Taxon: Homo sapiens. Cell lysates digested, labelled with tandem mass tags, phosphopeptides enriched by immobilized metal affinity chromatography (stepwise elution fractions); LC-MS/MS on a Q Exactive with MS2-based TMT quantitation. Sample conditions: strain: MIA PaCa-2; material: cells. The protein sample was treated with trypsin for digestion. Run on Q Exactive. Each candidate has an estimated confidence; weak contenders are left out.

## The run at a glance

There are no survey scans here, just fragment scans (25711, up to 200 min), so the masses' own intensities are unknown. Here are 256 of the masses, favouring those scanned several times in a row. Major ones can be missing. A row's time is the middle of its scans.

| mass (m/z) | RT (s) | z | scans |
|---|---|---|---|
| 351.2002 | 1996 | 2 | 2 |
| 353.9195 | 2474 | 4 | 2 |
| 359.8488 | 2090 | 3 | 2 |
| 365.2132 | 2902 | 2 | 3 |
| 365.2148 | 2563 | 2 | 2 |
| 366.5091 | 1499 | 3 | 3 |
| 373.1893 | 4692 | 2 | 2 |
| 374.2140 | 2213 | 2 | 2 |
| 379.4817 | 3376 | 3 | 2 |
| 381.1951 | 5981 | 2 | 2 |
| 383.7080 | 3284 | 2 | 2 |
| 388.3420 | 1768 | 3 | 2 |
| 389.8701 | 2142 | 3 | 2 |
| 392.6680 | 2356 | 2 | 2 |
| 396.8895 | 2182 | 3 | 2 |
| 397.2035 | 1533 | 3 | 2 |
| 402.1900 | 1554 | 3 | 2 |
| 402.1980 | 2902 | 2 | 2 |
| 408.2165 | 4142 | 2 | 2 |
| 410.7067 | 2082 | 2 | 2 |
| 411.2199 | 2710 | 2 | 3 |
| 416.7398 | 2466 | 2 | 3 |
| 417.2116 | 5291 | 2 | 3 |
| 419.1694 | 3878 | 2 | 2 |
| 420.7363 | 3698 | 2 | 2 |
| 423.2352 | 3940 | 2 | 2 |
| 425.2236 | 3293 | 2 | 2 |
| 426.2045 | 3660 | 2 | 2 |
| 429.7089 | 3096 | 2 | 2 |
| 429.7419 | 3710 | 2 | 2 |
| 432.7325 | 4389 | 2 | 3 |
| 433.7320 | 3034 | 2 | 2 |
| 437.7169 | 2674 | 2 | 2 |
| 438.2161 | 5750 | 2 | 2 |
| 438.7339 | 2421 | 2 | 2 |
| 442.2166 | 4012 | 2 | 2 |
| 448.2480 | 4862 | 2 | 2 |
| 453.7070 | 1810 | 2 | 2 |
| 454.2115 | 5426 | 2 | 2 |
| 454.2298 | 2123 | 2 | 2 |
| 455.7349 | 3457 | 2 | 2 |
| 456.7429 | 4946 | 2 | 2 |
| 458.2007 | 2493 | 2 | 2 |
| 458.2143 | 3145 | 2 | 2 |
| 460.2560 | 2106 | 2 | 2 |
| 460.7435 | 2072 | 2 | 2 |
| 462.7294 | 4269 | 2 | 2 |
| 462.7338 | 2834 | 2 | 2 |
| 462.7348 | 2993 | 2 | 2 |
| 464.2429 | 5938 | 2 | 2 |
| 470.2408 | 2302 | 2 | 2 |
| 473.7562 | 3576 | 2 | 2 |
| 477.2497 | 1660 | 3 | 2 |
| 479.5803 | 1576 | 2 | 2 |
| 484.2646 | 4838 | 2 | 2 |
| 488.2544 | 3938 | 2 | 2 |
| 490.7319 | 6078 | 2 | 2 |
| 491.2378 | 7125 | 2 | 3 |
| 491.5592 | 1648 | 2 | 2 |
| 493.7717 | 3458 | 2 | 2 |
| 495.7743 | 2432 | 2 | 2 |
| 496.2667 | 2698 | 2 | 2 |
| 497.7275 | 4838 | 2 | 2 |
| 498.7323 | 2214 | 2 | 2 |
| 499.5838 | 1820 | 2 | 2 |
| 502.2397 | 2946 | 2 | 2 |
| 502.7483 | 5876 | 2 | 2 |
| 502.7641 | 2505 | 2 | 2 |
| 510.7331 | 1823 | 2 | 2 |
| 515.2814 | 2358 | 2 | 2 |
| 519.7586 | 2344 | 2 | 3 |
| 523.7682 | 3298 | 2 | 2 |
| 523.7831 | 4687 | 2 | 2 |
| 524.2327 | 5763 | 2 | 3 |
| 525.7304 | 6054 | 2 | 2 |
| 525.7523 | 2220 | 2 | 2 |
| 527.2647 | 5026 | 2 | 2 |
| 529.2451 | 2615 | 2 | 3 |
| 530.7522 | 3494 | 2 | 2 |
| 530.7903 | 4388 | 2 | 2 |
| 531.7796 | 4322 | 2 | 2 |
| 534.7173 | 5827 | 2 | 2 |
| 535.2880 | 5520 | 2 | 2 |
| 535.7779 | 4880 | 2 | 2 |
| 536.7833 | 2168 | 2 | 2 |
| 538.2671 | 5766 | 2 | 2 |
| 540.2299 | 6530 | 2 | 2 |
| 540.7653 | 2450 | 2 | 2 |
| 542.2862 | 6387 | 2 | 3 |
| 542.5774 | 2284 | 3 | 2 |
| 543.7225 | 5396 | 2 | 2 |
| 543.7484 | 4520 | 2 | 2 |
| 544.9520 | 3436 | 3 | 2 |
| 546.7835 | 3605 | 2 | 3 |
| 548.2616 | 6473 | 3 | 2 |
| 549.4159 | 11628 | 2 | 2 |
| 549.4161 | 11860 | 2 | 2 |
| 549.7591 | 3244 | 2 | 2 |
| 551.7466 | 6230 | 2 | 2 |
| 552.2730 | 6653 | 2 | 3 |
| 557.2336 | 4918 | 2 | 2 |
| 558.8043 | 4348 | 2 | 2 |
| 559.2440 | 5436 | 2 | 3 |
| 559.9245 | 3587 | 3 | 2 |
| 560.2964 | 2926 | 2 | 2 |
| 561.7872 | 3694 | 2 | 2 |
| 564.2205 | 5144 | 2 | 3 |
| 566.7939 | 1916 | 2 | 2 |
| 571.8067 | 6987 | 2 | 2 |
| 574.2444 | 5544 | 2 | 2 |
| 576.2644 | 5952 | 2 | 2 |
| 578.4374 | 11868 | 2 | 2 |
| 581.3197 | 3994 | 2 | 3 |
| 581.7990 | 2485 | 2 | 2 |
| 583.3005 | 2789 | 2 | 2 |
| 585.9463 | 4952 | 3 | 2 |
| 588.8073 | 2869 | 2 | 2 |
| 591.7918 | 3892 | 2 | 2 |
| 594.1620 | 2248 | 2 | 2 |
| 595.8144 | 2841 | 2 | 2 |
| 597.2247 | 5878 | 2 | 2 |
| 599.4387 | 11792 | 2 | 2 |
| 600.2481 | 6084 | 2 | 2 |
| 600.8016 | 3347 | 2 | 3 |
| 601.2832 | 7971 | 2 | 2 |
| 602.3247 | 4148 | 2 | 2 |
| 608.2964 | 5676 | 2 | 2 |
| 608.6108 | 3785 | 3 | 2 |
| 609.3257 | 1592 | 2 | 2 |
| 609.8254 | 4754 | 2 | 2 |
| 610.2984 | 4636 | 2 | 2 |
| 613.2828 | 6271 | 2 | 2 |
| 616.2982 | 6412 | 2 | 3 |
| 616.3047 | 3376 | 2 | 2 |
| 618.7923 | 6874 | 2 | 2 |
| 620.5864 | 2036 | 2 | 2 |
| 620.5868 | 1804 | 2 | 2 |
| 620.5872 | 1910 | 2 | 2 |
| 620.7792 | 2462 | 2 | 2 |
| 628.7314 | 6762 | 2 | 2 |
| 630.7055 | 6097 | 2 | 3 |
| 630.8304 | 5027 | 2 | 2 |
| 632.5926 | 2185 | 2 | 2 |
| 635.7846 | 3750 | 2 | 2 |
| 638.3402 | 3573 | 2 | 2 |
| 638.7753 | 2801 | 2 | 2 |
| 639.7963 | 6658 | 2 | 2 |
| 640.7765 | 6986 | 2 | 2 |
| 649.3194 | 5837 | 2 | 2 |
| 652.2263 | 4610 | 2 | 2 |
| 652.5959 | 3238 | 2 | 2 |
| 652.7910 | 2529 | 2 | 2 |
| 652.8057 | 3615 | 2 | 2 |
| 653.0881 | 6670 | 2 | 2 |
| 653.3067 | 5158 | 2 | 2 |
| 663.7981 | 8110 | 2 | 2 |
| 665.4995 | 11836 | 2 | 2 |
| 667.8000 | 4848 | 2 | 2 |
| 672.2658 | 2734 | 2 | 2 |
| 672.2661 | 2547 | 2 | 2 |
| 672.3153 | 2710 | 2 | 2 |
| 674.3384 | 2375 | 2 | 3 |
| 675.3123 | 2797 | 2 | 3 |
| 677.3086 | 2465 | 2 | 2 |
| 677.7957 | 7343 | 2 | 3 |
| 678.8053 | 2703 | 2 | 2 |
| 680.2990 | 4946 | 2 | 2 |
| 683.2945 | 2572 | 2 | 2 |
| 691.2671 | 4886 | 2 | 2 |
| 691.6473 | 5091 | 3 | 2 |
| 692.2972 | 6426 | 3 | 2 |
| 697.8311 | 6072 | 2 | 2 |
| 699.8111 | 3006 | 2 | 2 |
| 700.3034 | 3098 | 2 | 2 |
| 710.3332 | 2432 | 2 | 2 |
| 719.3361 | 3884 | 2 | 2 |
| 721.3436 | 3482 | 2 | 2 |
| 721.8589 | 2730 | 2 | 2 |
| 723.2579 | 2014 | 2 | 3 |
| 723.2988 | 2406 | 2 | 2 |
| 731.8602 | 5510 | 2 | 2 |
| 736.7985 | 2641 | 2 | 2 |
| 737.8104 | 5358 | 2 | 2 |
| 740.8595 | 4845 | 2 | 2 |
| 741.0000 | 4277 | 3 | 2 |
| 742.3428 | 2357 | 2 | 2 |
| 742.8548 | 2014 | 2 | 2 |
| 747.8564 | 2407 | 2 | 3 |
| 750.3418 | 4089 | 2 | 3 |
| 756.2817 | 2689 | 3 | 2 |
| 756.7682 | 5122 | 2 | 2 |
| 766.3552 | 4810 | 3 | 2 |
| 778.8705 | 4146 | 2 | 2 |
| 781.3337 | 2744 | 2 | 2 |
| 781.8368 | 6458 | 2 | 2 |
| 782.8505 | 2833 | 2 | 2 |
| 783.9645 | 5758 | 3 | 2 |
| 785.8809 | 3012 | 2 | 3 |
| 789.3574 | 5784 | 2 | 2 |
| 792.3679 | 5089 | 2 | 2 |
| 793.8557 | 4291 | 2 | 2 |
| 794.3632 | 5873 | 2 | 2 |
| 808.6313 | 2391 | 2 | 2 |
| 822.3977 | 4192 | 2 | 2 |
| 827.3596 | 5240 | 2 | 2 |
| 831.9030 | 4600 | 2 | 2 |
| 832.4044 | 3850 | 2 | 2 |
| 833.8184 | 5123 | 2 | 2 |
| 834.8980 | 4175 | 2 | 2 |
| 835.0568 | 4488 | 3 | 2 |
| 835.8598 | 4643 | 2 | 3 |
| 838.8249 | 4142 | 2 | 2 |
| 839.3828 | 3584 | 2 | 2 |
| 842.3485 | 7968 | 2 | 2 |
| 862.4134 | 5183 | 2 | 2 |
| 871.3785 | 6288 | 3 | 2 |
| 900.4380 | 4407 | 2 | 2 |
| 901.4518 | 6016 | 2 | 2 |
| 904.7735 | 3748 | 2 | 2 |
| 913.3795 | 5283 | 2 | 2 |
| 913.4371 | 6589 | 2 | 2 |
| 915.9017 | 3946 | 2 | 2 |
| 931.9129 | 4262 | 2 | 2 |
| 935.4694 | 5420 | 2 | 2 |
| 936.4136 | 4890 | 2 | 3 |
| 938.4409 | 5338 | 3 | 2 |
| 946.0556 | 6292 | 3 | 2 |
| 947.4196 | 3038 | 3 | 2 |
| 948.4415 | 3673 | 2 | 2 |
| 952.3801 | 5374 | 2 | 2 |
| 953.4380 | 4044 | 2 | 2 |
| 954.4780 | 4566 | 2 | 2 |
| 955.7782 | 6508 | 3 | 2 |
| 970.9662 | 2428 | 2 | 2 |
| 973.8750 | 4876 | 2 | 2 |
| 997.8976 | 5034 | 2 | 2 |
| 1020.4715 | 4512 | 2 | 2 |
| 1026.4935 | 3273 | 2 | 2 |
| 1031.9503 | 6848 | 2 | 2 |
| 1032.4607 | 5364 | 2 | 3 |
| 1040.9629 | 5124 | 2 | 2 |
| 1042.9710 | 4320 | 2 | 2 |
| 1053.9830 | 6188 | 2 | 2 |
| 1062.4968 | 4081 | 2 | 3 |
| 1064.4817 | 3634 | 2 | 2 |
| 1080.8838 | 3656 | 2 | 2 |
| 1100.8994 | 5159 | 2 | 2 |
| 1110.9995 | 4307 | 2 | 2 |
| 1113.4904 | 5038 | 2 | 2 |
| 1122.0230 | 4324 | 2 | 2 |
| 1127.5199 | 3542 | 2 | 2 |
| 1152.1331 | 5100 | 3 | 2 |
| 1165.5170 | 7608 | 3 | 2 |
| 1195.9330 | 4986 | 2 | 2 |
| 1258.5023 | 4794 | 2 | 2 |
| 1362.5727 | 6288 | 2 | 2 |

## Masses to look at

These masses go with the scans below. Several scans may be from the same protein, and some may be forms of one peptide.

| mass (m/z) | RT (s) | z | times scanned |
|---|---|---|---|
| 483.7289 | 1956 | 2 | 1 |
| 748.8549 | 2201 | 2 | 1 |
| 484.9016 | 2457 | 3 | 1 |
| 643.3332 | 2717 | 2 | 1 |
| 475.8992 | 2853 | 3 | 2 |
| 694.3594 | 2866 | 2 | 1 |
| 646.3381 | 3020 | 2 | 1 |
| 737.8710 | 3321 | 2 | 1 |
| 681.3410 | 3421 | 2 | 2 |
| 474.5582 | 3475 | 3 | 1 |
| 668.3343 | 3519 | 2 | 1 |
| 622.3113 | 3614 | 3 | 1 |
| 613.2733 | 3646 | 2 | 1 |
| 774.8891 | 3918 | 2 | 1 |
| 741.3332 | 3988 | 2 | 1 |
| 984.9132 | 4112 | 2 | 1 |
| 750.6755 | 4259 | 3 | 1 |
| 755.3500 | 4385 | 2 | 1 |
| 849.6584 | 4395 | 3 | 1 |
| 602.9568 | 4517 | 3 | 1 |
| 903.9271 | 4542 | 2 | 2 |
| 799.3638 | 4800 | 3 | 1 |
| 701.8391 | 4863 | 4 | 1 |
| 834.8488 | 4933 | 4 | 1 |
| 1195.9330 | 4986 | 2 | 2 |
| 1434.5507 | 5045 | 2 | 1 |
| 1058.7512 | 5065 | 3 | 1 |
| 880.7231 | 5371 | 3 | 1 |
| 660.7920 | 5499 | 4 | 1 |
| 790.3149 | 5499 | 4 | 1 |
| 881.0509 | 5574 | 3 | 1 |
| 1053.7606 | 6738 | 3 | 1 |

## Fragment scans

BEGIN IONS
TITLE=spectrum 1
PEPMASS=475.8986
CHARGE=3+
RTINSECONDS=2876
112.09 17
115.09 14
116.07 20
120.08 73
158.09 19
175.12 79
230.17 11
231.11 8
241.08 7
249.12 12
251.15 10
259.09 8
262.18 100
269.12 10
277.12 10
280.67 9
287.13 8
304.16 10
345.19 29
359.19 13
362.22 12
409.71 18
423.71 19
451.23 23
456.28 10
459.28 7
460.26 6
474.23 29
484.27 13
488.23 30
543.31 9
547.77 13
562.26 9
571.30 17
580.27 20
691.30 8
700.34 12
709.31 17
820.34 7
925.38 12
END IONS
Matches:
  [TMT6plex]-DRSEEEFER (confidence 99%)
From: Nuclear factor related to kappa-B-binding protein (NFRKB, Q6P4R8)
Identified fragments:
175.12 y1+
120.08 imm F
488.23 b6++
345.19 b1+
451.23 y3+
580.27 y4+
158.09 y1-NH3+
423.71 b5++
571.30 b3-NH3+
709.31 y5+
112.09 imm R-NH3
359.19 b4++
484.27 b2-NH3+
925.38 y7+
700.34 b4-NH3+
249.12 EF-CO internal
230.17 tag ion
277.12 EF internal
251.15 b2++
304.16 y2+
562.26 y4-H2O+
287.13 y2-NH3+
691.30 y5-H2O+
259.09 EE internal
241.08 EE-H2O internal
820.34 y6-H2O+

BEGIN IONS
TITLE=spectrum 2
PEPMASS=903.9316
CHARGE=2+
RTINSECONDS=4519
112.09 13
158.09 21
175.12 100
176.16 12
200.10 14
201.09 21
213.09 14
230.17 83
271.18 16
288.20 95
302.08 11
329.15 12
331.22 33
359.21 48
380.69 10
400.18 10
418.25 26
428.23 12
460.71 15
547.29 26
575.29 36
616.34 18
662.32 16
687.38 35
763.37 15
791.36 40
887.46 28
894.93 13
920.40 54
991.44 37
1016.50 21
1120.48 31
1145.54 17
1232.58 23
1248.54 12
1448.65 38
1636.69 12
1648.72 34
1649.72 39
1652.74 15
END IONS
Matches:
  [TMT6plex]-ESESEEAEAGAAELR (confidence 99%)
From: Zinc finger protein 579 (ZNF579, Q8NAF0)
Identified fragments:
175.12 y1+
288.20 y2+
230.17 tag ion
920.40 b6+
359.21 b1+
791.36 b5+
1448.65 y14+
991.44 b7+
575.29 b3+
687.38 y7+
331.22 a1+
1120.48 b8+
887.46 y9+
418.25 a2+
547.29 a3+
1232.58 y12+
201.09 EA internal
1016.50 y10+
158.09 y1-NH3+
616.34 y6+
1145.54 y11+
662.32 b4+
271.18 y2-NH3+
763.37 a5+
200.10 AGA internal
894.93 precursor-H2O++
112.09 imm R-NH3
1248.54 b10+
428.23 b2-H2O+
329.15 AEAG internal

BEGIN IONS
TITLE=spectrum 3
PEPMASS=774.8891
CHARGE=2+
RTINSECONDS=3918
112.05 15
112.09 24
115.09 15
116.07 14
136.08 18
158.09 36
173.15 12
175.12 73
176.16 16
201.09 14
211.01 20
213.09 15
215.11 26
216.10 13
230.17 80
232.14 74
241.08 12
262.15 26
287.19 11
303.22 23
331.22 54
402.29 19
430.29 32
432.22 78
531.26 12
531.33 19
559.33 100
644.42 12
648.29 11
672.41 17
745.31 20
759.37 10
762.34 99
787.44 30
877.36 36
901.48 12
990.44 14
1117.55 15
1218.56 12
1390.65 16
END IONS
Matches:
  [TMT6plex]-TVEIN[Deamidated]NTDAEGR (confidence 99%)
From: Probable aminopeptidase NPEPL1 (NPEPL1, Q8NDH3)
Identified fragments:
559.33 b3+
762.34 y7+
230.17 tag ion
432.22 y4+
232.14 y2+
175.12 y1+
331.22 b1+
158.09 y1-NH3+
877.36 y8+
430.29 b2+
787.44 b5+
215.11 y2-NH3+
112.09 imm R-NH3
303.22 a1+
745.31 y7-NH3+
402.29 a2+
531.33 a3+
672.41 b4+
1117.55 b8+
990.44 y9+
201.09 AE internal
216.10 NT internal
644.42 a4+
901.48 b6+
1218.56 y11+
648.29 y6+

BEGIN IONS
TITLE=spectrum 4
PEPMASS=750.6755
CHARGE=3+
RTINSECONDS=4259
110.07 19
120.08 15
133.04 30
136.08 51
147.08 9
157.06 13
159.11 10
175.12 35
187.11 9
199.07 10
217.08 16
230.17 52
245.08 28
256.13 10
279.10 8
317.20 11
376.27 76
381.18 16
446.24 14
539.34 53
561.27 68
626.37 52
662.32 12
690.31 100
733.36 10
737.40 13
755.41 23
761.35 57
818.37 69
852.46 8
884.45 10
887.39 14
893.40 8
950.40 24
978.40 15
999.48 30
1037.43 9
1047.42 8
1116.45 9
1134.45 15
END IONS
Matches:
  [TMT6plex]-SEDEAGC[Carbamidomethyl]SSVDEESYK[TMT6plex] (confidence 99%)
From: Arginine/serine-rich coiled-coil protein 2 (RSRC2, Q7L4I2)
Identified fragments:
690.31 b4+
376.27 y1+
818.37 b6+
561.27 b3+
761.35 b5+
539.34 y2+
626.37 y3+
230.17 tag ion
136.08 imm Y
999.48 y6+
133.04 imm C(cam)
245.08 ED internal
950.40 a7+
755.41 y4+
217.08 ES internal
1134.45 b9-H2O+
978.40 b7+
446.24 b2+
737.40 y4-H2O+
662.32 a4+
317.20 b1+
159.11 SV-CO internal
884.45 y5+
733.36 a5+
199.07 ES-H2O internal
187.11 SV internal
1047.42 b8-H2O+

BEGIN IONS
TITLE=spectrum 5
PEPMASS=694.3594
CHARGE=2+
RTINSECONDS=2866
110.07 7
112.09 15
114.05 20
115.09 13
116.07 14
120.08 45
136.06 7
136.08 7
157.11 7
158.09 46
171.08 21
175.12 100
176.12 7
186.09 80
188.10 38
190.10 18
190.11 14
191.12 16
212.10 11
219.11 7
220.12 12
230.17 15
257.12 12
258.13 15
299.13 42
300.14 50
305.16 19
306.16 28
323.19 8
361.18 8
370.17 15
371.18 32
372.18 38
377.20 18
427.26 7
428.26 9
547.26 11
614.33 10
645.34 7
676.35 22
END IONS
Matches: unknown

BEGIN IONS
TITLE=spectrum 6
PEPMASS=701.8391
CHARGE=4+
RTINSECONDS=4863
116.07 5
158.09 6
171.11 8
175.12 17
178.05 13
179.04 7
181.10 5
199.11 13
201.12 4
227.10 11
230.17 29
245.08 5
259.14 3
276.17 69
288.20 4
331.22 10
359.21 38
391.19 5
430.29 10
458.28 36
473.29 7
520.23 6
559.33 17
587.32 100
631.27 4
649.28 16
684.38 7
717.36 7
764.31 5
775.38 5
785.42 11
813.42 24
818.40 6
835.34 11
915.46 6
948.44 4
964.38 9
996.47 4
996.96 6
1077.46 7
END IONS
Matches:
  [TMT6plex]-EVEPEPTEDK[TMT6plex]DLEADEEDTR (confidence 99%)
From: Eukaryotic translation initiation factor 2 subunit 2 (EIF2S2, P20042)
Identified fragments:
587.32 b3+
276.17 y2+
359.21 b1+
458.28 b2+
230.17 tag ion
813.42 b5+
175.12 y1+
559.33 a3+
649.28 y5+
199.11 PT internal
227.10 EP internal
785.42 a5+
835.34 y7+
331.22 a1+
430.29 a2+
964.38 y8+
171.11 PT-CO internal
473.29 DK[TMT6plex] internal
1077.46 y9+
684.38 b4+
717.36 EDK[TMT6plex]D internal
996.96 y15++ isotope
158.09 y1-NH3+
520.23 y4+
915.46 PTEDK[TMT6plex]D internal
181.10 PT-H2O internal
391.19 y3+
245.08 ED internal
764.31 y6+
775.38 y11++
996.47 y15++
631.27 y5-H2O+
259.14 y2-NH3+

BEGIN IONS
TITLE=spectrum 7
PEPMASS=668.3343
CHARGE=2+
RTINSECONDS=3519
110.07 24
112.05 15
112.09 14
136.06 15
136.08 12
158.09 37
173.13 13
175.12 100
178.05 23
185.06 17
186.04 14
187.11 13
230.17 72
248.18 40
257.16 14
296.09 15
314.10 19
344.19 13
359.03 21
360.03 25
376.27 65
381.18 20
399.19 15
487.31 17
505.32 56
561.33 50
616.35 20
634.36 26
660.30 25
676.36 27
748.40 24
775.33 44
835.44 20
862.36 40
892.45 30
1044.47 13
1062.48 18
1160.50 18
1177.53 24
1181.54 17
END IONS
Matches:
  [TMT6plex]-GEEDN[Deamidated]SLSVR (confidence 99%)
From: CD82 antigen (CD82, P27701)
Identified fragments:
175.12 y1+
230.17 tag ion
561.33 y5+
775.33 b5+
862.36 b6+
158.09 y1-NH3+
676.36 y6+
660.30 b4+
1062.48 b8+
257.16 y2-NH3+
112.09 imm R-NH3
1044.47 b8-H2O+
344.19 y3-NH3+

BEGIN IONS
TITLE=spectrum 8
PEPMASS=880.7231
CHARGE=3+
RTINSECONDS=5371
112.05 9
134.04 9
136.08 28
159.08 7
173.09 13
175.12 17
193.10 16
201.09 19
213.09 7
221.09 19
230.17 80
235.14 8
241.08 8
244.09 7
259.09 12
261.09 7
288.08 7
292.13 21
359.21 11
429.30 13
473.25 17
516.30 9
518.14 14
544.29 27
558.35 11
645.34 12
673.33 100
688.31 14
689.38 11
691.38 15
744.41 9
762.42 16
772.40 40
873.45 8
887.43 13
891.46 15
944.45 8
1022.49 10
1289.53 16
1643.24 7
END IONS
Matches:
  [TMT6plex]-ENAEVDGDDDAEEMEAK[TMT6plex]AED (confidence 99%)
From: Eukaryotic translation initiation factor 2 subunit 1 (EIF2S1, P05198)
Identified fragments:
673.33 b4+
230.17 tag ion
772.40 b5+
544.29 b3+
201.09 AE internal
473.25 b2+
762.42 y5+
1289.53 b10+
691.38 y4+
891.46 y6+
173.09 AE-CO internal
429.30 AK[TMT6plex] internal
887.43 b6+
645.34 a4+
259.09 EE internal
558.35 EAK[TMT6plex] internal
359.21 b1+
689.38 MEAK[TMT6plex] internal
1022.49 y7+
744.41 y5-H2O+
516.30 a3+
134.04 y1+
241.08 EE-H2O internal
873.45 y6-H2O+
944.45 b7+
288.08 DGD internal
261.09 EM internal

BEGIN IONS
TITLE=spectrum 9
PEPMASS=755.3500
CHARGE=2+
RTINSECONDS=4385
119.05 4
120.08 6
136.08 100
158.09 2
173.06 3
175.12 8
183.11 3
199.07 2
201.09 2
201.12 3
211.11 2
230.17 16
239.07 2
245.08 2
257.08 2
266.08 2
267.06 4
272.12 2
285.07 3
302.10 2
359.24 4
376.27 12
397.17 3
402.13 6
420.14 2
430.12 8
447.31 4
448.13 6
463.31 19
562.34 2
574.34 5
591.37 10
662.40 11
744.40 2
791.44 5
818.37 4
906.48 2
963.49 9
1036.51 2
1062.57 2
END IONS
Matches: not identified

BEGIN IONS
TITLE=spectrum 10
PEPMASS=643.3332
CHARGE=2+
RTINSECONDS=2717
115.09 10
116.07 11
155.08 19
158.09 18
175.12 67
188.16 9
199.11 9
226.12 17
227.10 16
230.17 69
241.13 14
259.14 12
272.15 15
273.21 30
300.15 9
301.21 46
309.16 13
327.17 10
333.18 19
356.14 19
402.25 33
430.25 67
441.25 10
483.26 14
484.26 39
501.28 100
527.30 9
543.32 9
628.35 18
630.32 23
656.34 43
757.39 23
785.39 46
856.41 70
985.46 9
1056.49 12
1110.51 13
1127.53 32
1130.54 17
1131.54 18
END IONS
Matches:
  [TMT6plex]-AEPEEPGATR (confidence 99%)
From: Rho guanine nucleotide exchange factor 17 (ARHGEF17, Q96PE2)
Identified fragments:
501.28 y5+
856.41 y8+
230.17 tag ion
175.12 y1+
430.25 b2+
785.39 b5+
301.21 b1+
656.34 b4+
402.25 a2+
273.21 a1+
757.39 a5+
630.32 y6+
155.08 PG internal
356.14 EPE internal
628.35 a4+
158.09 y1-NH3+
226.12 PGA internal
227.10 EP internal
259.14 y2-NH3+
327.17 PGAT internal
199.11 EP-CO internal
985.46 y9+
527.30 b3+

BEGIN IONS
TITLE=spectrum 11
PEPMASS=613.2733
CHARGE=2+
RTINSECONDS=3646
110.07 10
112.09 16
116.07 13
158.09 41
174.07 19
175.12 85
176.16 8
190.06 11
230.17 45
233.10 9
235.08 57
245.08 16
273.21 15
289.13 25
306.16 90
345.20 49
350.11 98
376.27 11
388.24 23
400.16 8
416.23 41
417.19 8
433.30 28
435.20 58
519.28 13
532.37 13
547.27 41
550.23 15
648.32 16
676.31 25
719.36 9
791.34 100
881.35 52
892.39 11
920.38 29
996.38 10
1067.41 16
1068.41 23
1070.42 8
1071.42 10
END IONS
Matches:
  [TMT6plex]-DAMEN[Deamidated]EMR (confidence 99%)
From: MICOS complex subunit MIC60 (IMMT, Q16891)
Identified fragments:
791.34 b5+
306.16 y2+
175.12 y1+
435.20 y3+
881.35 y7+
345.20 b1+
230.17 tag ion
547.27 b3+
158.09 y1-NH3+
416.23 b2+
920.38 b6+
676.31 b4+
289.13 y2-NH3+
388.24 a2+
112.09 imm R-NH3
648.32 a4+
245.08 EN[Deamidated] internal
550.23 y4+
519.28 a3+
892.39 a6+
417.19 y3-H2O+

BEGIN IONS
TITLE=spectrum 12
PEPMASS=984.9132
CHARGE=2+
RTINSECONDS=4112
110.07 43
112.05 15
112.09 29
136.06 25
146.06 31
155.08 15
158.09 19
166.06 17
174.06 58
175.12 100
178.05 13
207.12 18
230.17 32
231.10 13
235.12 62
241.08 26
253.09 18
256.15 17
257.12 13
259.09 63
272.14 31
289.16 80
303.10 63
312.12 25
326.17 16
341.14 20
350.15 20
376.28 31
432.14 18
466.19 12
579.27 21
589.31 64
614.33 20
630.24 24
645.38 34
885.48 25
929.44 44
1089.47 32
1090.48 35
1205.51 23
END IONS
Matches:
  [Acetyl]-MEEVPHDC[Carbamidomethyl]PGADSAQAGR (confidence 80%)
From: Cytosolic Fe-S cluster assembly factor NUBP1 (NUBP1, P53384), if the peptide is right
Identified fragments:
175.12 y1+
589.31 y6+
303.10 b2+
174.06 b1+
929.44 y10+
110.07 imm H
1090.48 y11+ isotope
1089.47 y11+
146.06 a1+
112.09 imm R-NH3
350.15 PHD internal
341.14 PGAD internal
158.09 y1-NH3+
432.14 b3+
326.17 EVP internal
257.12 QAG internal

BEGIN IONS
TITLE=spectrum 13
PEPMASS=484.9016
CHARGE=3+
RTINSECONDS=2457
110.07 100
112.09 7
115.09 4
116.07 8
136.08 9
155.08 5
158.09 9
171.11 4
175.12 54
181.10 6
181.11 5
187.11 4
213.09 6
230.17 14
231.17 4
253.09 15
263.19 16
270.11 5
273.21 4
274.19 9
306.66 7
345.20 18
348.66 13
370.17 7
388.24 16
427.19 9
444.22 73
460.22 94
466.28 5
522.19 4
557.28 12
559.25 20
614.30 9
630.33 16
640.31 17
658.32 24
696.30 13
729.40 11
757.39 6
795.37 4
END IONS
Matches:
  [TMT6plex]-DDPTVHDGPDR (confidence 99%)
From: Inositol hexakisphosphate kinase 1 (IP6K1, Q92551)
Identified fragments:
110.07 imm H
460.22 b2+
444.22 y4+
175.12 y1+
658.32 b4+
559.25 y5+
345.20 b1+
640.31 b4-H2O+
630.33 a4+
253.09 HD internal
230.17 tag ion
348.66 y6++
696.30 y6+
557.28 b3+
729.40 a5+
158.09 y1-NH3+
427.19 y4-NH3+
112.09 imm R-NH3
370.17 y3-NH3+
213.09 DP internal
757.39 b5+
155.08 GP internal
270.11 DGP internal
795.37 y7+

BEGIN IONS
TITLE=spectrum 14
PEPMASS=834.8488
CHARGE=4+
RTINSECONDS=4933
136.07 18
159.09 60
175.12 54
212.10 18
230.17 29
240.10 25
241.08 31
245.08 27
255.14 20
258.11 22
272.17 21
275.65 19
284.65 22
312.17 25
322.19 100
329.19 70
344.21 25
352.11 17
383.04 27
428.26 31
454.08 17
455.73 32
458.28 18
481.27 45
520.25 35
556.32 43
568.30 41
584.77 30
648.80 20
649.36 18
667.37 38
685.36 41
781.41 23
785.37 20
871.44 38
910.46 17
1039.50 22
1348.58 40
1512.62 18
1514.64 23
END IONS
Matches:
  [TMT6plex]-NHSVNEEEQEEQGEGS[Phospho]EDEWEQVGPR (confidence 99%)
From: Ubiquitin carboxyl-terminal hydrolase 10 (USP10, Q14694)
Identified fragments:
329.19 y3+
159.09 imm W
175.12 y1+
481.27 b2+
556.32 y5+
685.36 y6+
568.30 b3+
667.37 b4+
871.44 y7+
520.25 b7++
455.73 b6++
428.26 y4+
584.77 b8++
230.17 tag ion
245.08 ED internal
240.10 EQ-H2O internal
344.21 b1+
312.17 y3-NH3+
781.41 b5+
1039.50 b7+
284.65 b3++
258.11 EQ internal
272.17 y2+
648.80 b9++
255.14 y2-NH3+
275.65 b3-H2O++
649.36 b4-H2O+
910.46 b6+

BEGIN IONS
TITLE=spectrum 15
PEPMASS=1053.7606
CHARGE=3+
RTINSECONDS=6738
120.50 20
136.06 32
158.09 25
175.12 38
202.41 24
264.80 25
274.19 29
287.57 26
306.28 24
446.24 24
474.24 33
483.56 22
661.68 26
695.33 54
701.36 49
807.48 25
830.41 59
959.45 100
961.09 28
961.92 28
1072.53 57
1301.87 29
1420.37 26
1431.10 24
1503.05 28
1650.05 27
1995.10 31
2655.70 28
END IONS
Matches:
  [TMT6plex]-DELNEELIQEES[Phospho]S[Phospho]EDEGEYEEVR (confidence 85%)
From: Ribosome quality control complex subunit NEMF (NEMF, O60524)
Identified fragments:
959.45 b6+
830.41 b5+
1072.53 b7+
695.33 y5+
701.36 b4+
175.12 y1+
474.24 b2+
274.19 y2+
158.09 y1-NH3+
446.24 a2+

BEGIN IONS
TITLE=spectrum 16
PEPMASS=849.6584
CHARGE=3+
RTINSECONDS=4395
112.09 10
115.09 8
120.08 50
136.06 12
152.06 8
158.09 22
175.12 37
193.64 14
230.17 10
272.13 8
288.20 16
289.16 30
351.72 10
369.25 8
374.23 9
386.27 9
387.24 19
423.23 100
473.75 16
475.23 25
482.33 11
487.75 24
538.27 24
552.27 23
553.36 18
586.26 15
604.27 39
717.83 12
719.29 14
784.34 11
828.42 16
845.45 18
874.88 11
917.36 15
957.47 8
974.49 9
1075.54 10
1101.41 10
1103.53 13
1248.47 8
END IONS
Matches:
  [TMT6plex]-RIAC[Carbamidomethyl]DEEFS[Phospho]DS[Phospho]EDEGEGGR (confidence 99%)
From: Histone deacetylase 2 (HDAC2, Q92769)
Identified fragments:
423.23 b5++
120.08 imm F
604.27 y6+
175.12 y1+
289.16 y3+
475.23 y5+
487.75 b6++
552.27 b7++
158.09 y1-NH3+
845.45 b5+
553.36 b3-NH3+
828.42 b5-NH3+
586.26 y6-H2O+
917.36 y9-H3PO4+
193.64 b1++
719.29 y7+
1103.53 b7+
717.83 b10-H3PO4++
482.33 b2-NH3+
230.17 tag ion
112.09 imm R-NH3
1075.54 a7+
974.49 b6+
386.27 b1+
272.13 y3-NH3+
957.47 b6-NH3+

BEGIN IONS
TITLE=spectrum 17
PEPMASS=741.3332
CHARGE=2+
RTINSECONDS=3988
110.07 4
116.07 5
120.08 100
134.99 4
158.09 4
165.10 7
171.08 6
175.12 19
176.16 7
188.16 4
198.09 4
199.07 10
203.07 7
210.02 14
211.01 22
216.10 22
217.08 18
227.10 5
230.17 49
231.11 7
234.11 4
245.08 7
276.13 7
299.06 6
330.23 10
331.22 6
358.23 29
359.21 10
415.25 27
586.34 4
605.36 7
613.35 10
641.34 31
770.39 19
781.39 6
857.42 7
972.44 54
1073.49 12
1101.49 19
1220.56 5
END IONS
Matches:
  [TMT6plex]-QGPEESDEFQS (confidence 99%)
From: Interleukin-1 receptor-associated kinase 1 (IRAK1, P51617)
Identified fragments:
120.08 imm F
972.44 b7+
230.17 tag ion
641.34 b4+
358.23 b1+
415.25 b2+
216.10 y2-H2O+
770.39 b5+
1101.49 b8+
217.08 y2-NH3+
1073.49 a8+
613.35 a4+
330.23 a1+
857.42 b6+
203.07 SD internal
245.08 DE internal
276.13 FQ internal
227.10 PE internal
234.11 y2+

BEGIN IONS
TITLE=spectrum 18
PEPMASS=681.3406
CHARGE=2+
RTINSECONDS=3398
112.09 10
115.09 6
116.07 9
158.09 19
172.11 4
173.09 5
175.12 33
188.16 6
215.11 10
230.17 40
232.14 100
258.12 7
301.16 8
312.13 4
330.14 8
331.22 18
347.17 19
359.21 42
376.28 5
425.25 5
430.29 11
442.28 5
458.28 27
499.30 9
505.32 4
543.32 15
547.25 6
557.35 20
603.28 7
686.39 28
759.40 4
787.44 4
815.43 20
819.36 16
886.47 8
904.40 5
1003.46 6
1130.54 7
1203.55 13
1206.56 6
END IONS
Matches:
  [TMT6plex]-EEDTDTPGLR (confidence 95%)
From: Rho guanine nucleotide exchange factor 17 (ARHGEF17, Q96PE2)
Identified fragments:
359.21 b1+
230.17 tag ion
175.12 y1+
158.09 y1-NH3+
331.22 a1+
819.36 b5+
543.32 y5+
112.09 imm R-NH3
603.28 b3+
1003.46 y9+
442.28 y4+
425.25 y4-NH3+
759.40 y7+

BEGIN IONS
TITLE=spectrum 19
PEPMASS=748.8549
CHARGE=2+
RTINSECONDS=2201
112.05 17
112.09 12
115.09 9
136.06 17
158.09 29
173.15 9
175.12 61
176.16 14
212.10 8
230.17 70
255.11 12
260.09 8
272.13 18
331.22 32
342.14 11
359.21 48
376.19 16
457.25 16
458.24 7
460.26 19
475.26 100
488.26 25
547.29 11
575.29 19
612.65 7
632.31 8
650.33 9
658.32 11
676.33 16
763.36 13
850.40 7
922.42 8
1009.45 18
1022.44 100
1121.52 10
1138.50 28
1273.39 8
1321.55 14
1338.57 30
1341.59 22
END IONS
Matches:
  [TMT6plex]-EESTSSGN[Deamidated]VSNR (confidence 99%)
From: Transcription elongation factor A protein 1 (TCEA1, P23193)
Identified fragments:
475.26 y4+
1022.44 b8+
230.17 tag ion
175.12 y1+
359.21 b1+
331.22 a1+
158.09 y1-NH3+
1138.50 y11+
488.26 b2+
575.29 b3+
460.26 a2+
1009.45 y10+
272.13 y2-NH3+
457.25 y4-H2O+
676.33 b4+
376.19 y3+
763.36 b5+
112.09 imm R-NH3
658.32 b4-H2O+
547.29 a3+
1121.52 b9+
260.09 SGN[Deamidated] internal
922.42 y9+
850.40 b6+
458.24 y4-NH3+

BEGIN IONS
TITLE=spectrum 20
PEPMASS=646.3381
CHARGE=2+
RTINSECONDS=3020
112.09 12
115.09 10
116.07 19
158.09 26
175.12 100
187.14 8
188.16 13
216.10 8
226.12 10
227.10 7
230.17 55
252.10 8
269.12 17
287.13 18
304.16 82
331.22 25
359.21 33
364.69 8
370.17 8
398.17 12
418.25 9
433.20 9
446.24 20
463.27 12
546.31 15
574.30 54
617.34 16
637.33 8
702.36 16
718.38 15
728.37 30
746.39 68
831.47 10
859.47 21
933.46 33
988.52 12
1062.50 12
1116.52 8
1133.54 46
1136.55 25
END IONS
Matches:
  [TMT6plex]-ESQATLEER (confidence 99%)
From: Protein O-GlcNAcase (OGA, O60502)
Identified fragments:
175.12 y1+
304.16 y2+
746.39 b5+
230.17 tag ion
574.30 b3+
933.46 y8+
359.21 b1+
728.37 b5-H2O+
158.09 y1-NH3+
331.22 a1+
859.47 b6+
446.24 b2+
287.13 y2-NH3+
546.31 a3+
718.38 y6+
988.52 b7+
112.09 imm R-NH3
831.47 a6+
433.20 y3+
418.25 a2+
637.33 precursor-H2O++
216.10 SQ internal

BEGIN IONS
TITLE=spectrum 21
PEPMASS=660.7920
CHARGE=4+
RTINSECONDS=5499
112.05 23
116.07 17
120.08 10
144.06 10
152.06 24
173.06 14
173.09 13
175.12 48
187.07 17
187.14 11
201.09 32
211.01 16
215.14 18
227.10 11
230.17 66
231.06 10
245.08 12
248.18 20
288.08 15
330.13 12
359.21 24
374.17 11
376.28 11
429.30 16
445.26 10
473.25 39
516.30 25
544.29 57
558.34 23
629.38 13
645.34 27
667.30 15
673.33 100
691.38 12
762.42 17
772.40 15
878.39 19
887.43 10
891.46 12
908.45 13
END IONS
The same neutral mass as scan 8, at another charge, but 2 min later. Recurring here: that scan's b2+, b3+, b4+, b5+, b6+, y4+, y5+ and y6+.
Matches:
  [TMT6plex]-ENAEVDGDDDAEEMEAK[TMT6plex]AED (confidence 90%)
From: Eukaryotic translation initiation factor 2 subunit 1 (EIF2S1, P05198)
Identified fragments:
673.33 b4+
230.17 tag ion
544.29 b3+
473.25 b2+
201.09 AE internal
645.34 a4+
516.30 a3+
359.21 b1+
558.34 EAK[TMT6plex] internal
187.07 DA internal
762.42 y5+
429.30 AK[TMT6plex] internal
288.08 DGD internal
772.40 b5+
667.30 y10-H2O++
173.06 DG internal
629.38 EAK[TMT6plex]A internal
173.09 AE-CO internal
891.46 y6+
691.38 y4+
245.08 y2-H2O+
330.13 AEE internal
445.26 a2+
231.06 DD internal
887.43 b6+

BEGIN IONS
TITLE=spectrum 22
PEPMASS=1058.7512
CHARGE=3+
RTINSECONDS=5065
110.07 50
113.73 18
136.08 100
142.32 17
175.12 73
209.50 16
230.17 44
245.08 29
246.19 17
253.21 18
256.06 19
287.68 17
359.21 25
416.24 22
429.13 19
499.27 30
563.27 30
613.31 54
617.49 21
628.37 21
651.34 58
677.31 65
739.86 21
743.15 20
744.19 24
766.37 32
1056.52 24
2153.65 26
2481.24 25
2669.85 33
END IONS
Matches:
  [TMT6plex]-EGM[Oxidation]NPS[Phospho]YDEYADSDEDQHDAYLER (confidence 30%)
  [TMT6plex]-EGM[Oxidation]NPSYDEYADS[Phospho]DEDQHDAYLER (confidence 30%)
  [TMT6plex]-EGM[Oxidation]NPSY[Phospho]DEYADSDEDQHDAYLER (confidence 20%)
  [TMT6plex]-EGM[Oxidation]NPSYDEY[Phospho]ADSDEDQHDAYLER (confidence 10%)
The doubt is over which residue is modified.
From: FACT complex subunit SSRP1 (SSRP1, Q08945)
Identified fragments (top candidate):
136.08 imm Y
175.12 y1+
677.31 b4+
651.34 y5+
613.31 b4-CH4SO+
110.07 imm H
230.17 tag ion
766.37 y6+
499.27 b3-CH4SO+
563.27 b3+
245.08 DE internal
359.21 b1+
416.24 b2+

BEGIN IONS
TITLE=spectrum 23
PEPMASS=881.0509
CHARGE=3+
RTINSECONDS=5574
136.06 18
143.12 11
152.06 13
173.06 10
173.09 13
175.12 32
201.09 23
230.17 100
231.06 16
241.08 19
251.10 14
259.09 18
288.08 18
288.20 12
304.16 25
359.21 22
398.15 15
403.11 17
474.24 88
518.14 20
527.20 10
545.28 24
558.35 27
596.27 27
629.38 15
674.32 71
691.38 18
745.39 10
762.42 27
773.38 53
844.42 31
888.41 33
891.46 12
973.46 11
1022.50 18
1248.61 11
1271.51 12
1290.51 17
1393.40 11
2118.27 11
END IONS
Relative to scan 8, this peptide measures about 0.98 Da heavier. Shared peaks include that scan's b1+, y4+, y5+, y6+ and y7+. Moved by the same mass: that scan's b2+ to 474.24, b3+ to 545.28, b4+ to 674.32, b5+ to 773.38, b6+ to 888.41.
Matches:
  [TMT6plex]-EN[Deamidated]AEVDGDDDAEEMEAK[TMT6plex]AED (confidence 99%)
From: Eukaryotic translation initiation factor 2 subunit 1 (EIF2S1, P05198)
Identified fragments:
230.17 tag ion
474.24 b2+
674.32 b4+
773.38 b5+
888.41 b6+
762.42 y5+
558.35 EAK[TMT6plex] internal
545.28 b3+
201.09 AE internal
359.21 b1+
241.08 EE-H2O internal
691.38 y4+
288.08 DGD internal
259.09 EE internal
1022.50 y7+
1290.51 b10+
403.11 DGDD internal
231.06 DD internal
629.38 EAK[TMT6plex]A internal
173.09 AE-CO internal
891.46 y6+
173.06 DG internal
745.39 y5-NH3+

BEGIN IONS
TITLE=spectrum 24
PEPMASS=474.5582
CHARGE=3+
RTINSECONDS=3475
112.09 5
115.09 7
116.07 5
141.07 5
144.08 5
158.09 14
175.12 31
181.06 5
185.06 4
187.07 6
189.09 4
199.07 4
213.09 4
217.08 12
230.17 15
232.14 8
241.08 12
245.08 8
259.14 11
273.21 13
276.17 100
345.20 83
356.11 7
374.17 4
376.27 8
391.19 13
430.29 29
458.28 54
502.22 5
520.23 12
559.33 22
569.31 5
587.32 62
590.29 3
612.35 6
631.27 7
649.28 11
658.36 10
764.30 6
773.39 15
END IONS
Against scan 6, the neutral mass is about 1382.67 Da lighter. The peaks in common include that scan's y1+, y2+, y3+, y4+, y5+ and y6+.
Matches:
  [TMT6plex]-DLEADEEDTR (confidence 99%)
From: Eukaryotic translation initiation factor 2 subunit 2 (EIF2S2, P20042)
Identified fragments:
276.17 y2+
345.20 b1+
587.32 b3+
458.28 b2+
175.12 y1+
430.29 a2+
559.33 a3+
230.17 tag ion
773.39 b5+
158.09 y1-NH3+
391.19 y3+
217.08 DT internal
520.23 y4+
259.14 y2-NH3+
649.28 y5+
658.36 b4+
245.08 DE internal
631.27 y5-H2O+
764.30 y6+
187.07 AD internal
502.22 y4-H2O+
569.31 b3-H2O+
112.09 imm R-NH3
199.07 DT-H2O internal
374.17 y3-NH3+
189.09 DT-CO internal

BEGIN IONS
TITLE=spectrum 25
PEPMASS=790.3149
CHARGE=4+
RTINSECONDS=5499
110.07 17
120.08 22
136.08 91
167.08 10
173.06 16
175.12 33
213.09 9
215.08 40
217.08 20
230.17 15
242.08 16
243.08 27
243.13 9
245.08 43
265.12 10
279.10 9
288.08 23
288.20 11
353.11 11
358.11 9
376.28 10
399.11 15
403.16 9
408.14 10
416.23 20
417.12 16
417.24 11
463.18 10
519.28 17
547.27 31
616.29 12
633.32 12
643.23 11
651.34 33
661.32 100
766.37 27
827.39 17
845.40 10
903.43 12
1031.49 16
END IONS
Matches:
  [TMT6plex]-EGMNPSYDEYADS[Phospho]DEDQHDAYLER (confidence 35%)
  [TMT6plex]-EGMNPSYDEY[Phospho]ADSDEDQHDAYLER (confidence 30%)
  [TMT6plex]-EGMNPSY[Phospho]DEYADSDEDQHDAYLER (confidence 20%)
The doubt is over which residue is modified.
From: FACT complex subunit SSRP1 (SSRP1, Q08945)
Identified fragments (top candidate):
661.32 b4+
136.08 imm Y
245.08 DE internal
651.34 y5+
175.12 y1+
547.27 b3+
766.37 y6+
217.08 DE-CO internal
416.23 b2+
519.28 a3+
110.07 imm H
827.39 b6-H2O+
1031.49 y8+
230.17 tag ion
903.43 y7+
633.32 a4+
417.24 y3+
845.40 b6+
408.14 YDE internal
463.18 PSYD internal
279.10 YD internal
243.13 LE internal

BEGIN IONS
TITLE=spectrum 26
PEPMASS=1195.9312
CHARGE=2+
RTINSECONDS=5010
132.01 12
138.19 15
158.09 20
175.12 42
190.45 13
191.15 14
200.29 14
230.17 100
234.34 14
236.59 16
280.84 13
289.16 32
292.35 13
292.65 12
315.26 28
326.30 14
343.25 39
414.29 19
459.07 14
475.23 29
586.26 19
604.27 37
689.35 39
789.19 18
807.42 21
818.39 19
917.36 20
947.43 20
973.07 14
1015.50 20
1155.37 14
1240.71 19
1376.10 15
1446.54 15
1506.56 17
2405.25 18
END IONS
Against scan 16, this peptide measures about 156.11 Da lighter. Shared peaks include that scan's y1+, y3+, y5+ and y6+. Moved by the same mass: scan 16's b5+ to 689.35 (b4+ here), b6+ to 818.39 (b5+ here), b7+ to 947.43 (b6+ here).
Matches:
  [TMT6plex]-IAC[Carbamidomethyl]DEEFS[Phospho]DS[Phospho]EDEGEGGR (confidence 99%)
From: Histone deacetylase 2 (HDAC2, Q92769)
Identified fragments:
230.17 tag ion
175.12 y1+
689.35 b4+
343.25 b1+
604.27 y6+
289.16 y3+
475.23 y5+
315.26 a1+
158.09 y1-NH3+
947.43 b6+
917.36 y9-H3PO4+
586.26 y6-H2O+
818.39 b5+
414.29 b2+

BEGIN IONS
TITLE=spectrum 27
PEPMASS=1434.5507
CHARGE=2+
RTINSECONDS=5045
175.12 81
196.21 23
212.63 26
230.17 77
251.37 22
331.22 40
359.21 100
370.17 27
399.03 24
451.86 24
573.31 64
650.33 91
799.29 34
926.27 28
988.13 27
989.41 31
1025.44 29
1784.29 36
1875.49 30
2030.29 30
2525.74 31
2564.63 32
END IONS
Matches:
  [TMT6plex]-EVDQDDEENS[Phospho]EEDEMDSGTMVR (confidence 60%)
From: Serine/threonine-protein kinase 4 (STK4, Q13043), if the peptide is right
Identified fragments:
359.21 b1+
650.33 y6+
175.12 y1+
230.17 tag ion
573.31 b3+
331.22 a1+
1025.44 y9+

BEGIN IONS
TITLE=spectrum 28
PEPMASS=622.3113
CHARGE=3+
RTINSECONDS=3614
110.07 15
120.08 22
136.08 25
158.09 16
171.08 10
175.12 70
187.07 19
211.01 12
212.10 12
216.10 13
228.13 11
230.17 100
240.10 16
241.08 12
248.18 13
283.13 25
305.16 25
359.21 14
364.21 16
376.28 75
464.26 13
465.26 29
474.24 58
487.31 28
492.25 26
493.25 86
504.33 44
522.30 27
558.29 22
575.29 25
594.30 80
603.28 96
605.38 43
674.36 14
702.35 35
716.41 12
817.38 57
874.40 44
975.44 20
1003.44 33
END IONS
Matches:
  [TMT6plex]-EDEVDGEEQTQK[TMT6plex] (confidence 99%)
From: Craniofacial development protein 1 (CFDP1, Q9UEE9)
Identified fragments:
230.17 tag ion
603.28 b3+
376.28 y1+
474.24 b2+
817.38 b5+
874.40 b6+
504.33 y2+
605.38 y3+
702.35 b4+
1003.44 b7+
487.31 y2-NH3+
575.29 a3+
975.44 a7+
187.07 GE internal
359.21 b1+
674.36 a4+
716.41 y4-NH3+

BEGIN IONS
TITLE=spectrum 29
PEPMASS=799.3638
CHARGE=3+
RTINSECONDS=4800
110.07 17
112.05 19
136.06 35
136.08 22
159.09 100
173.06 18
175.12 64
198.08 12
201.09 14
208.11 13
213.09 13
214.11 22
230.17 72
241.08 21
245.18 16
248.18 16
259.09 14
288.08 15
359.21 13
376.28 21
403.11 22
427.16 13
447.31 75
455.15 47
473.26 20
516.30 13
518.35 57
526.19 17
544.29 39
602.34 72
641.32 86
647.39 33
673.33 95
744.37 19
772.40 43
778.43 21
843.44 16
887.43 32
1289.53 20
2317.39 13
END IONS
Against scan 21, this peptide measures about 244.07 Da lighter. Shared peaks include that scan's b1+, b2+, b3+, b4+, b5+ and b6+. Moved by the same mass: scan 21's y4+ to 447.31 (y2+ here), y5+ to 518.35 (y3+ here), y6+ to 647.39 (y4+ here).
Matches:
  [TMT6plex]-ENAEVDGDDDAEEMEAK[TMT6plex]A (confidence 99%)
From: Eukaryotic translation initiation factor 2 subunit 1 (EIF2S1, P05198)
Identified fragments:
673.33 b4+
447.31 y2+
230.17 tag ion
518.35 y3+
772.40 b5+
544.29 b3+
647.39 y4+
887.43 b6+
403.11 DGDD internal
778.43 y5+
1289.53 b10+
473.26 b2+
288.08 DGD internal
516.30 a3+
359.21 b1+

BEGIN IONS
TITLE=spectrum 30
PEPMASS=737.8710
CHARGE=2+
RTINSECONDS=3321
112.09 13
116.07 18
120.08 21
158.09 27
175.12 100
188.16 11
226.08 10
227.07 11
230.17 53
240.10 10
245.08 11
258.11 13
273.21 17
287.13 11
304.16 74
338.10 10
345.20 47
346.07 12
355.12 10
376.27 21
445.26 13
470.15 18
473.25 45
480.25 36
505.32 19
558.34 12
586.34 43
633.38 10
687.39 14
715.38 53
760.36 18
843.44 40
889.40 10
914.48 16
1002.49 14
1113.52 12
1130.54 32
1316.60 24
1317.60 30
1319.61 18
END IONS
Matches:
  [TMT6plex]-DQLEQAQEER (confidence 99%)
From: GRIP1-associated protein 1 (GRIPAP1, Q4V328)
Identified fragments:
175.12 y1+
304.16 y2+
715.38 b4+
230.17 tag ion
345.20 b1+
473.25 b2+
586.34 b3+
843.44 b5+
1130.54 y9+
158.09 y1-NH3+
760.36 y6+
914.48 b6+
687.39 a4+
1002.49 y8+
258.11 EQ internal
445.26 a2+
112.09 imm R-NH3
558.34 a3+
1113.52 y9-NH3+
287.13 y2-NH3+
889.40 y7+
240.10 EQ-H2O internal

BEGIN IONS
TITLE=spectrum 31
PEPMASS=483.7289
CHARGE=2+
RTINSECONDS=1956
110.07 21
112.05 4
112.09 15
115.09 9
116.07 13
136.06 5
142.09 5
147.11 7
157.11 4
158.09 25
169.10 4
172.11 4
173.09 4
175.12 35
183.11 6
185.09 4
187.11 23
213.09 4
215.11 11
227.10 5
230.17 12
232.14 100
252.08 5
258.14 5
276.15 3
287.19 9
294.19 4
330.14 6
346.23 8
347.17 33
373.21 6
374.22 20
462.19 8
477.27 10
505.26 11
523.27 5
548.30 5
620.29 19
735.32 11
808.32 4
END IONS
Matches:
  [TMT6plex]-GSMN[Deamidated]DGR (confidence 99%)
From: FACT complex subunit SSRP1 (SSRP1, Q08945)
Identified fragments:
232.14 y2+
175.12 y1+
347.17 y3+
158.09 y1-NH3+
374.22 b2+
620.29 b4+
112.09 imm R-NH3
230.17 tag ion
735.32 b5+
505.26 b3+
215.11 y2-NH3+
477.27 a3+
287.19 b1+
346.23 a2+
462.19 y4+
330.14 y3-NH3+
157.11 y1-H2O+

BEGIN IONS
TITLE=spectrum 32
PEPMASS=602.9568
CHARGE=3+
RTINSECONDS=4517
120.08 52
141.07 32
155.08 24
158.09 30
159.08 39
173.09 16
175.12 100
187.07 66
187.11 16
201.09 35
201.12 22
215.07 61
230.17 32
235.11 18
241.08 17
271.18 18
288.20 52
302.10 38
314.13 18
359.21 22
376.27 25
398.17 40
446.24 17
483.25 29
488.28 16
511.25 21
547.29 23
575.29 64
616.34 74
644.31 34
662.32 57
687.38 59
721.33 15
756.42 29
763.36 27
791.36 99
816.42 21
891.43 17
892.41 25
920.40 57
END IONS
Same neutral mass as scan 2, at another charge and at about the same time. The peaks in common include scan 2's b3+, b4+, b5+, b6+, y1+, y2+, y6+ and y7+.
Matches:
  [TMT6plex]-ESESEEAEAGAAELR (confidence 99%)
From: Zinc finger protein 579 (ZNF579, Q8NAF0)
Identified fragments:
175.12 y1+
791.36 b5+
616.34 y6+
575.29 b3+
687.38 y7+
920.40 b6+
662.32 b4+
288.20 y2+
201.09 EA internal
644.31 b4-H2O+
230.17 tag ion
158.09 y1-NH3+
763.36 a5+
892.41 a6+
547.29 a3+
359.21 b1+
816.42 y8+
271.18 y2-NH3+
446.24 b2+
173.09 EA-CO internal
488.28 y4+

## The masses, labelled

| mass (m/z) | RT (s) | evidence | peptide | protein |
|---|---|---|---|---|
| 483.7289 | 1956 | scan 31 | [TMT6plex]-GSMN[Deamidated]DGR | SSRP1 |
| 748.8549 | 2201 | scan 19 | [TMT6plex]-EESTSSGN[Deamidated]VSNR | TCEA1 |
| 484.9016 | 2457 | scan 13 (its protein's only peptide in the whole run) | [TMT6plex]-DDPTVHDGPDR | IP6K1 (rests on one peptide) |
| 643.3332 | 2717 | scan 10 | [TMT6plex]-AEPEEPGATR | ARHGEF17 |
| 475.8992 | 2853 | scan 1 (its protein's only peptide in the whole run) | [TMT6plex]-DRSEEEFER | NFRKB (rests on one peptide) |
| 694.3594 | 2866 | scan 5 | unlabelled | - |
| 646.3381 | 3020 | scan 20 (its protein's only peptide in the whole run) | [TMT6plex]-ESQATLEER | OGA (rests on one peptide) |
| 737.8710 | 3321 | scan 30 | [TMT6plex]-DQLEQAQEER | GRIPAP1 |
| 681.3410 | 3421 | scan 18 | [TMT6plex]-EEDTDTPGLR | ARHGEF17 |
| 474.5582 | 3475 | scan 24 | [TMT6plex]-DLEADEEDTR | EIF2S2 |
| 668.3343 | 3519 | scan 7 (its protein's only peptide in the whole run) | [TMT6plex]-GEEDN[Deamidated]SLSVR | CD82 (rests on one peptide) |
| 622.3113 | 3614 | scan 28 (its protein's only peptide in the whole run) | [TMT6plex]-EDEVDGEEQTQK[TMT6plex] | CFDP1 (rests on one peptide) |
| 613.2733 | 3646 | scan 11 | [TMT6plex]-DAMEN[Deamidated]EMR | IMMT |
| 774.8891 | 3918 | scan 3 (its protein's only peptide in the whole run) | [TMT6plex]-TVEIN[Deamidated]NTDAEGR | NPEPL1 (rests on one peptide) |
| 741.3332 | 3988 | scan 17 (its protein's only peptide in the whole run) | [TMT6plex]-QGPEESDEFQS | IRAK1 (rests on one peptide) |
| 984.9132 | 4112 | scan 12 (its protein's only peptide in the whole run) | [Acetyl]-MEEVPHDC[Carbamidomethyl]PGADSAQAGR (uncertain) | NUBP1, if the peptide is right (rests on one peptide) |
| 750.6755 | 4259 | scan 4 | [TMT6plex]-SEDEAGC[Carbamidomethyl]SSVDEESYK[TMT6plex] | RSRC2 |
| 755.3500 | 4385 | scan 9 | unlabelled | - |
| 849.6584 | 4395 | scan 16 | [TMT6plex]-RIAC[Carbamidomethyl]DEEFS[Phospho]DS[Phospho]EDEGEGGR | HDAC2 |
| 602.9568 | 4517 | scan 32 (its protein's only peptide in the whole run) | [TMT6plex]-ESESEEAEAGAAELR | ZNF579 (rests on one peptide) |
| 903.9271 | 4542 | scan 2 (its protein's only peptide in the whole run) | [TMT6plex]-ESESEEAEAGAAELR | ZNF579 (rests on one peptide) |
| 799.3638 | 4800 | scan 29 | [TMT6plex]-ENAEVDGDDDAEEMEAK[TMT6plex]A | EIF2S1 |
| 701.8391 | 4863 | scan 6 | [TMT6plex]-EVEPEPTEDK[TMT6plex]DLEADEEDTR | EIF2S2 |
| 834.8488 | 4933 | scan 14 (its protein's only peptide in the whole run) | [TMT6plex]-NHSVNEEEQEEQGEGS[Phospho]EDEWEQVGPR | USP10 (rests on one peptide) |
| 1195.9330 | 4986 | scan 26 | [TMT6plex]-IAC[Carbamidomethyl]DEEFS[Phospho]DS[Phospho]EDEGEGGR | HDAC2 |
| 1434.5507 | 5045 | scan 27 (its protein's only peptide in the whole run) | [TMT6plex]-EVDQDDEENS[Phospho]EEDEMDSGTMVR (uncertain) | STK4, if the peptide is right (rests on one peptide) |
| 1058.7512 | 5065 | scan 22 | [TMT6plex]-EGM[Oxidation]NPS[Phospho]YDEYADSDEDQHDAYLER (site uncertain) | SSRP1 |
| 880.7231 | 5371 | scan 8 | [TMT6plex]-ENAEVDGDDDAEEMEAK[TMT6plex]AED | EIF2S1 |
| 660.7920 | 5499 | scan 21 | [TMT6plex]-ENAEVDGDDDAEEMEAK[TMT6plex]AED | EIF2S1 |
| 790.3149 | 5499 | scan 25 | [TMT6plex]-EGMNPSYDEYADS[Phospho]DEDQHDAYLER (site uncertain) | SSRP1 |
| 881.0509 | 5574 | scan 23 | [TMT6plex]-EN[Deamidated]AEVDGDDDAEEMEAK[TMT6plex]AED | EIF2S1 |
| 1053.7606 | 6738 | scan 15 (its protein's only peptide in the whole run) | [TMT6plex]-DELNEELIQEES[Phospho]S[Phospho]EDEGEYEEVR | NEMF (rests on one peptide) |

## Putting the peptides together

- Scans 6 and 24: 2 peptides of Eukaryotic translation initiation factor 2 subunit 2 (EIF2S2, P20042). These scans cover residues 43-62 of its 333 residues.
- Scans 8, 21, 23 and 29: 2 peptides of Eukaryotic translation initiation factor 2 subunit 1 (EIF2S1, P05198). These scans cover residues 296-315 of its 315 residues.
- Scans 10 and 18: 2 peptides of Rho guanine nucleotide exchange factor 17 (ARHGEF17, Q96PE2). These scans cover residues 30-39 and 871-880 of its 2063 residues.
- Scans 16 and 26: 2 peptides of Histone deacetylase 2 (HDAC2, Q92769). These scans cover residues 414-432 of its 488 residues.
- Scans 22, 25 and 31: 2 peptides of FACT complex subunit SSRP1 (SSRP1, Q08945). These scans cover residues 16-22 and 432-455 of its 709 residues.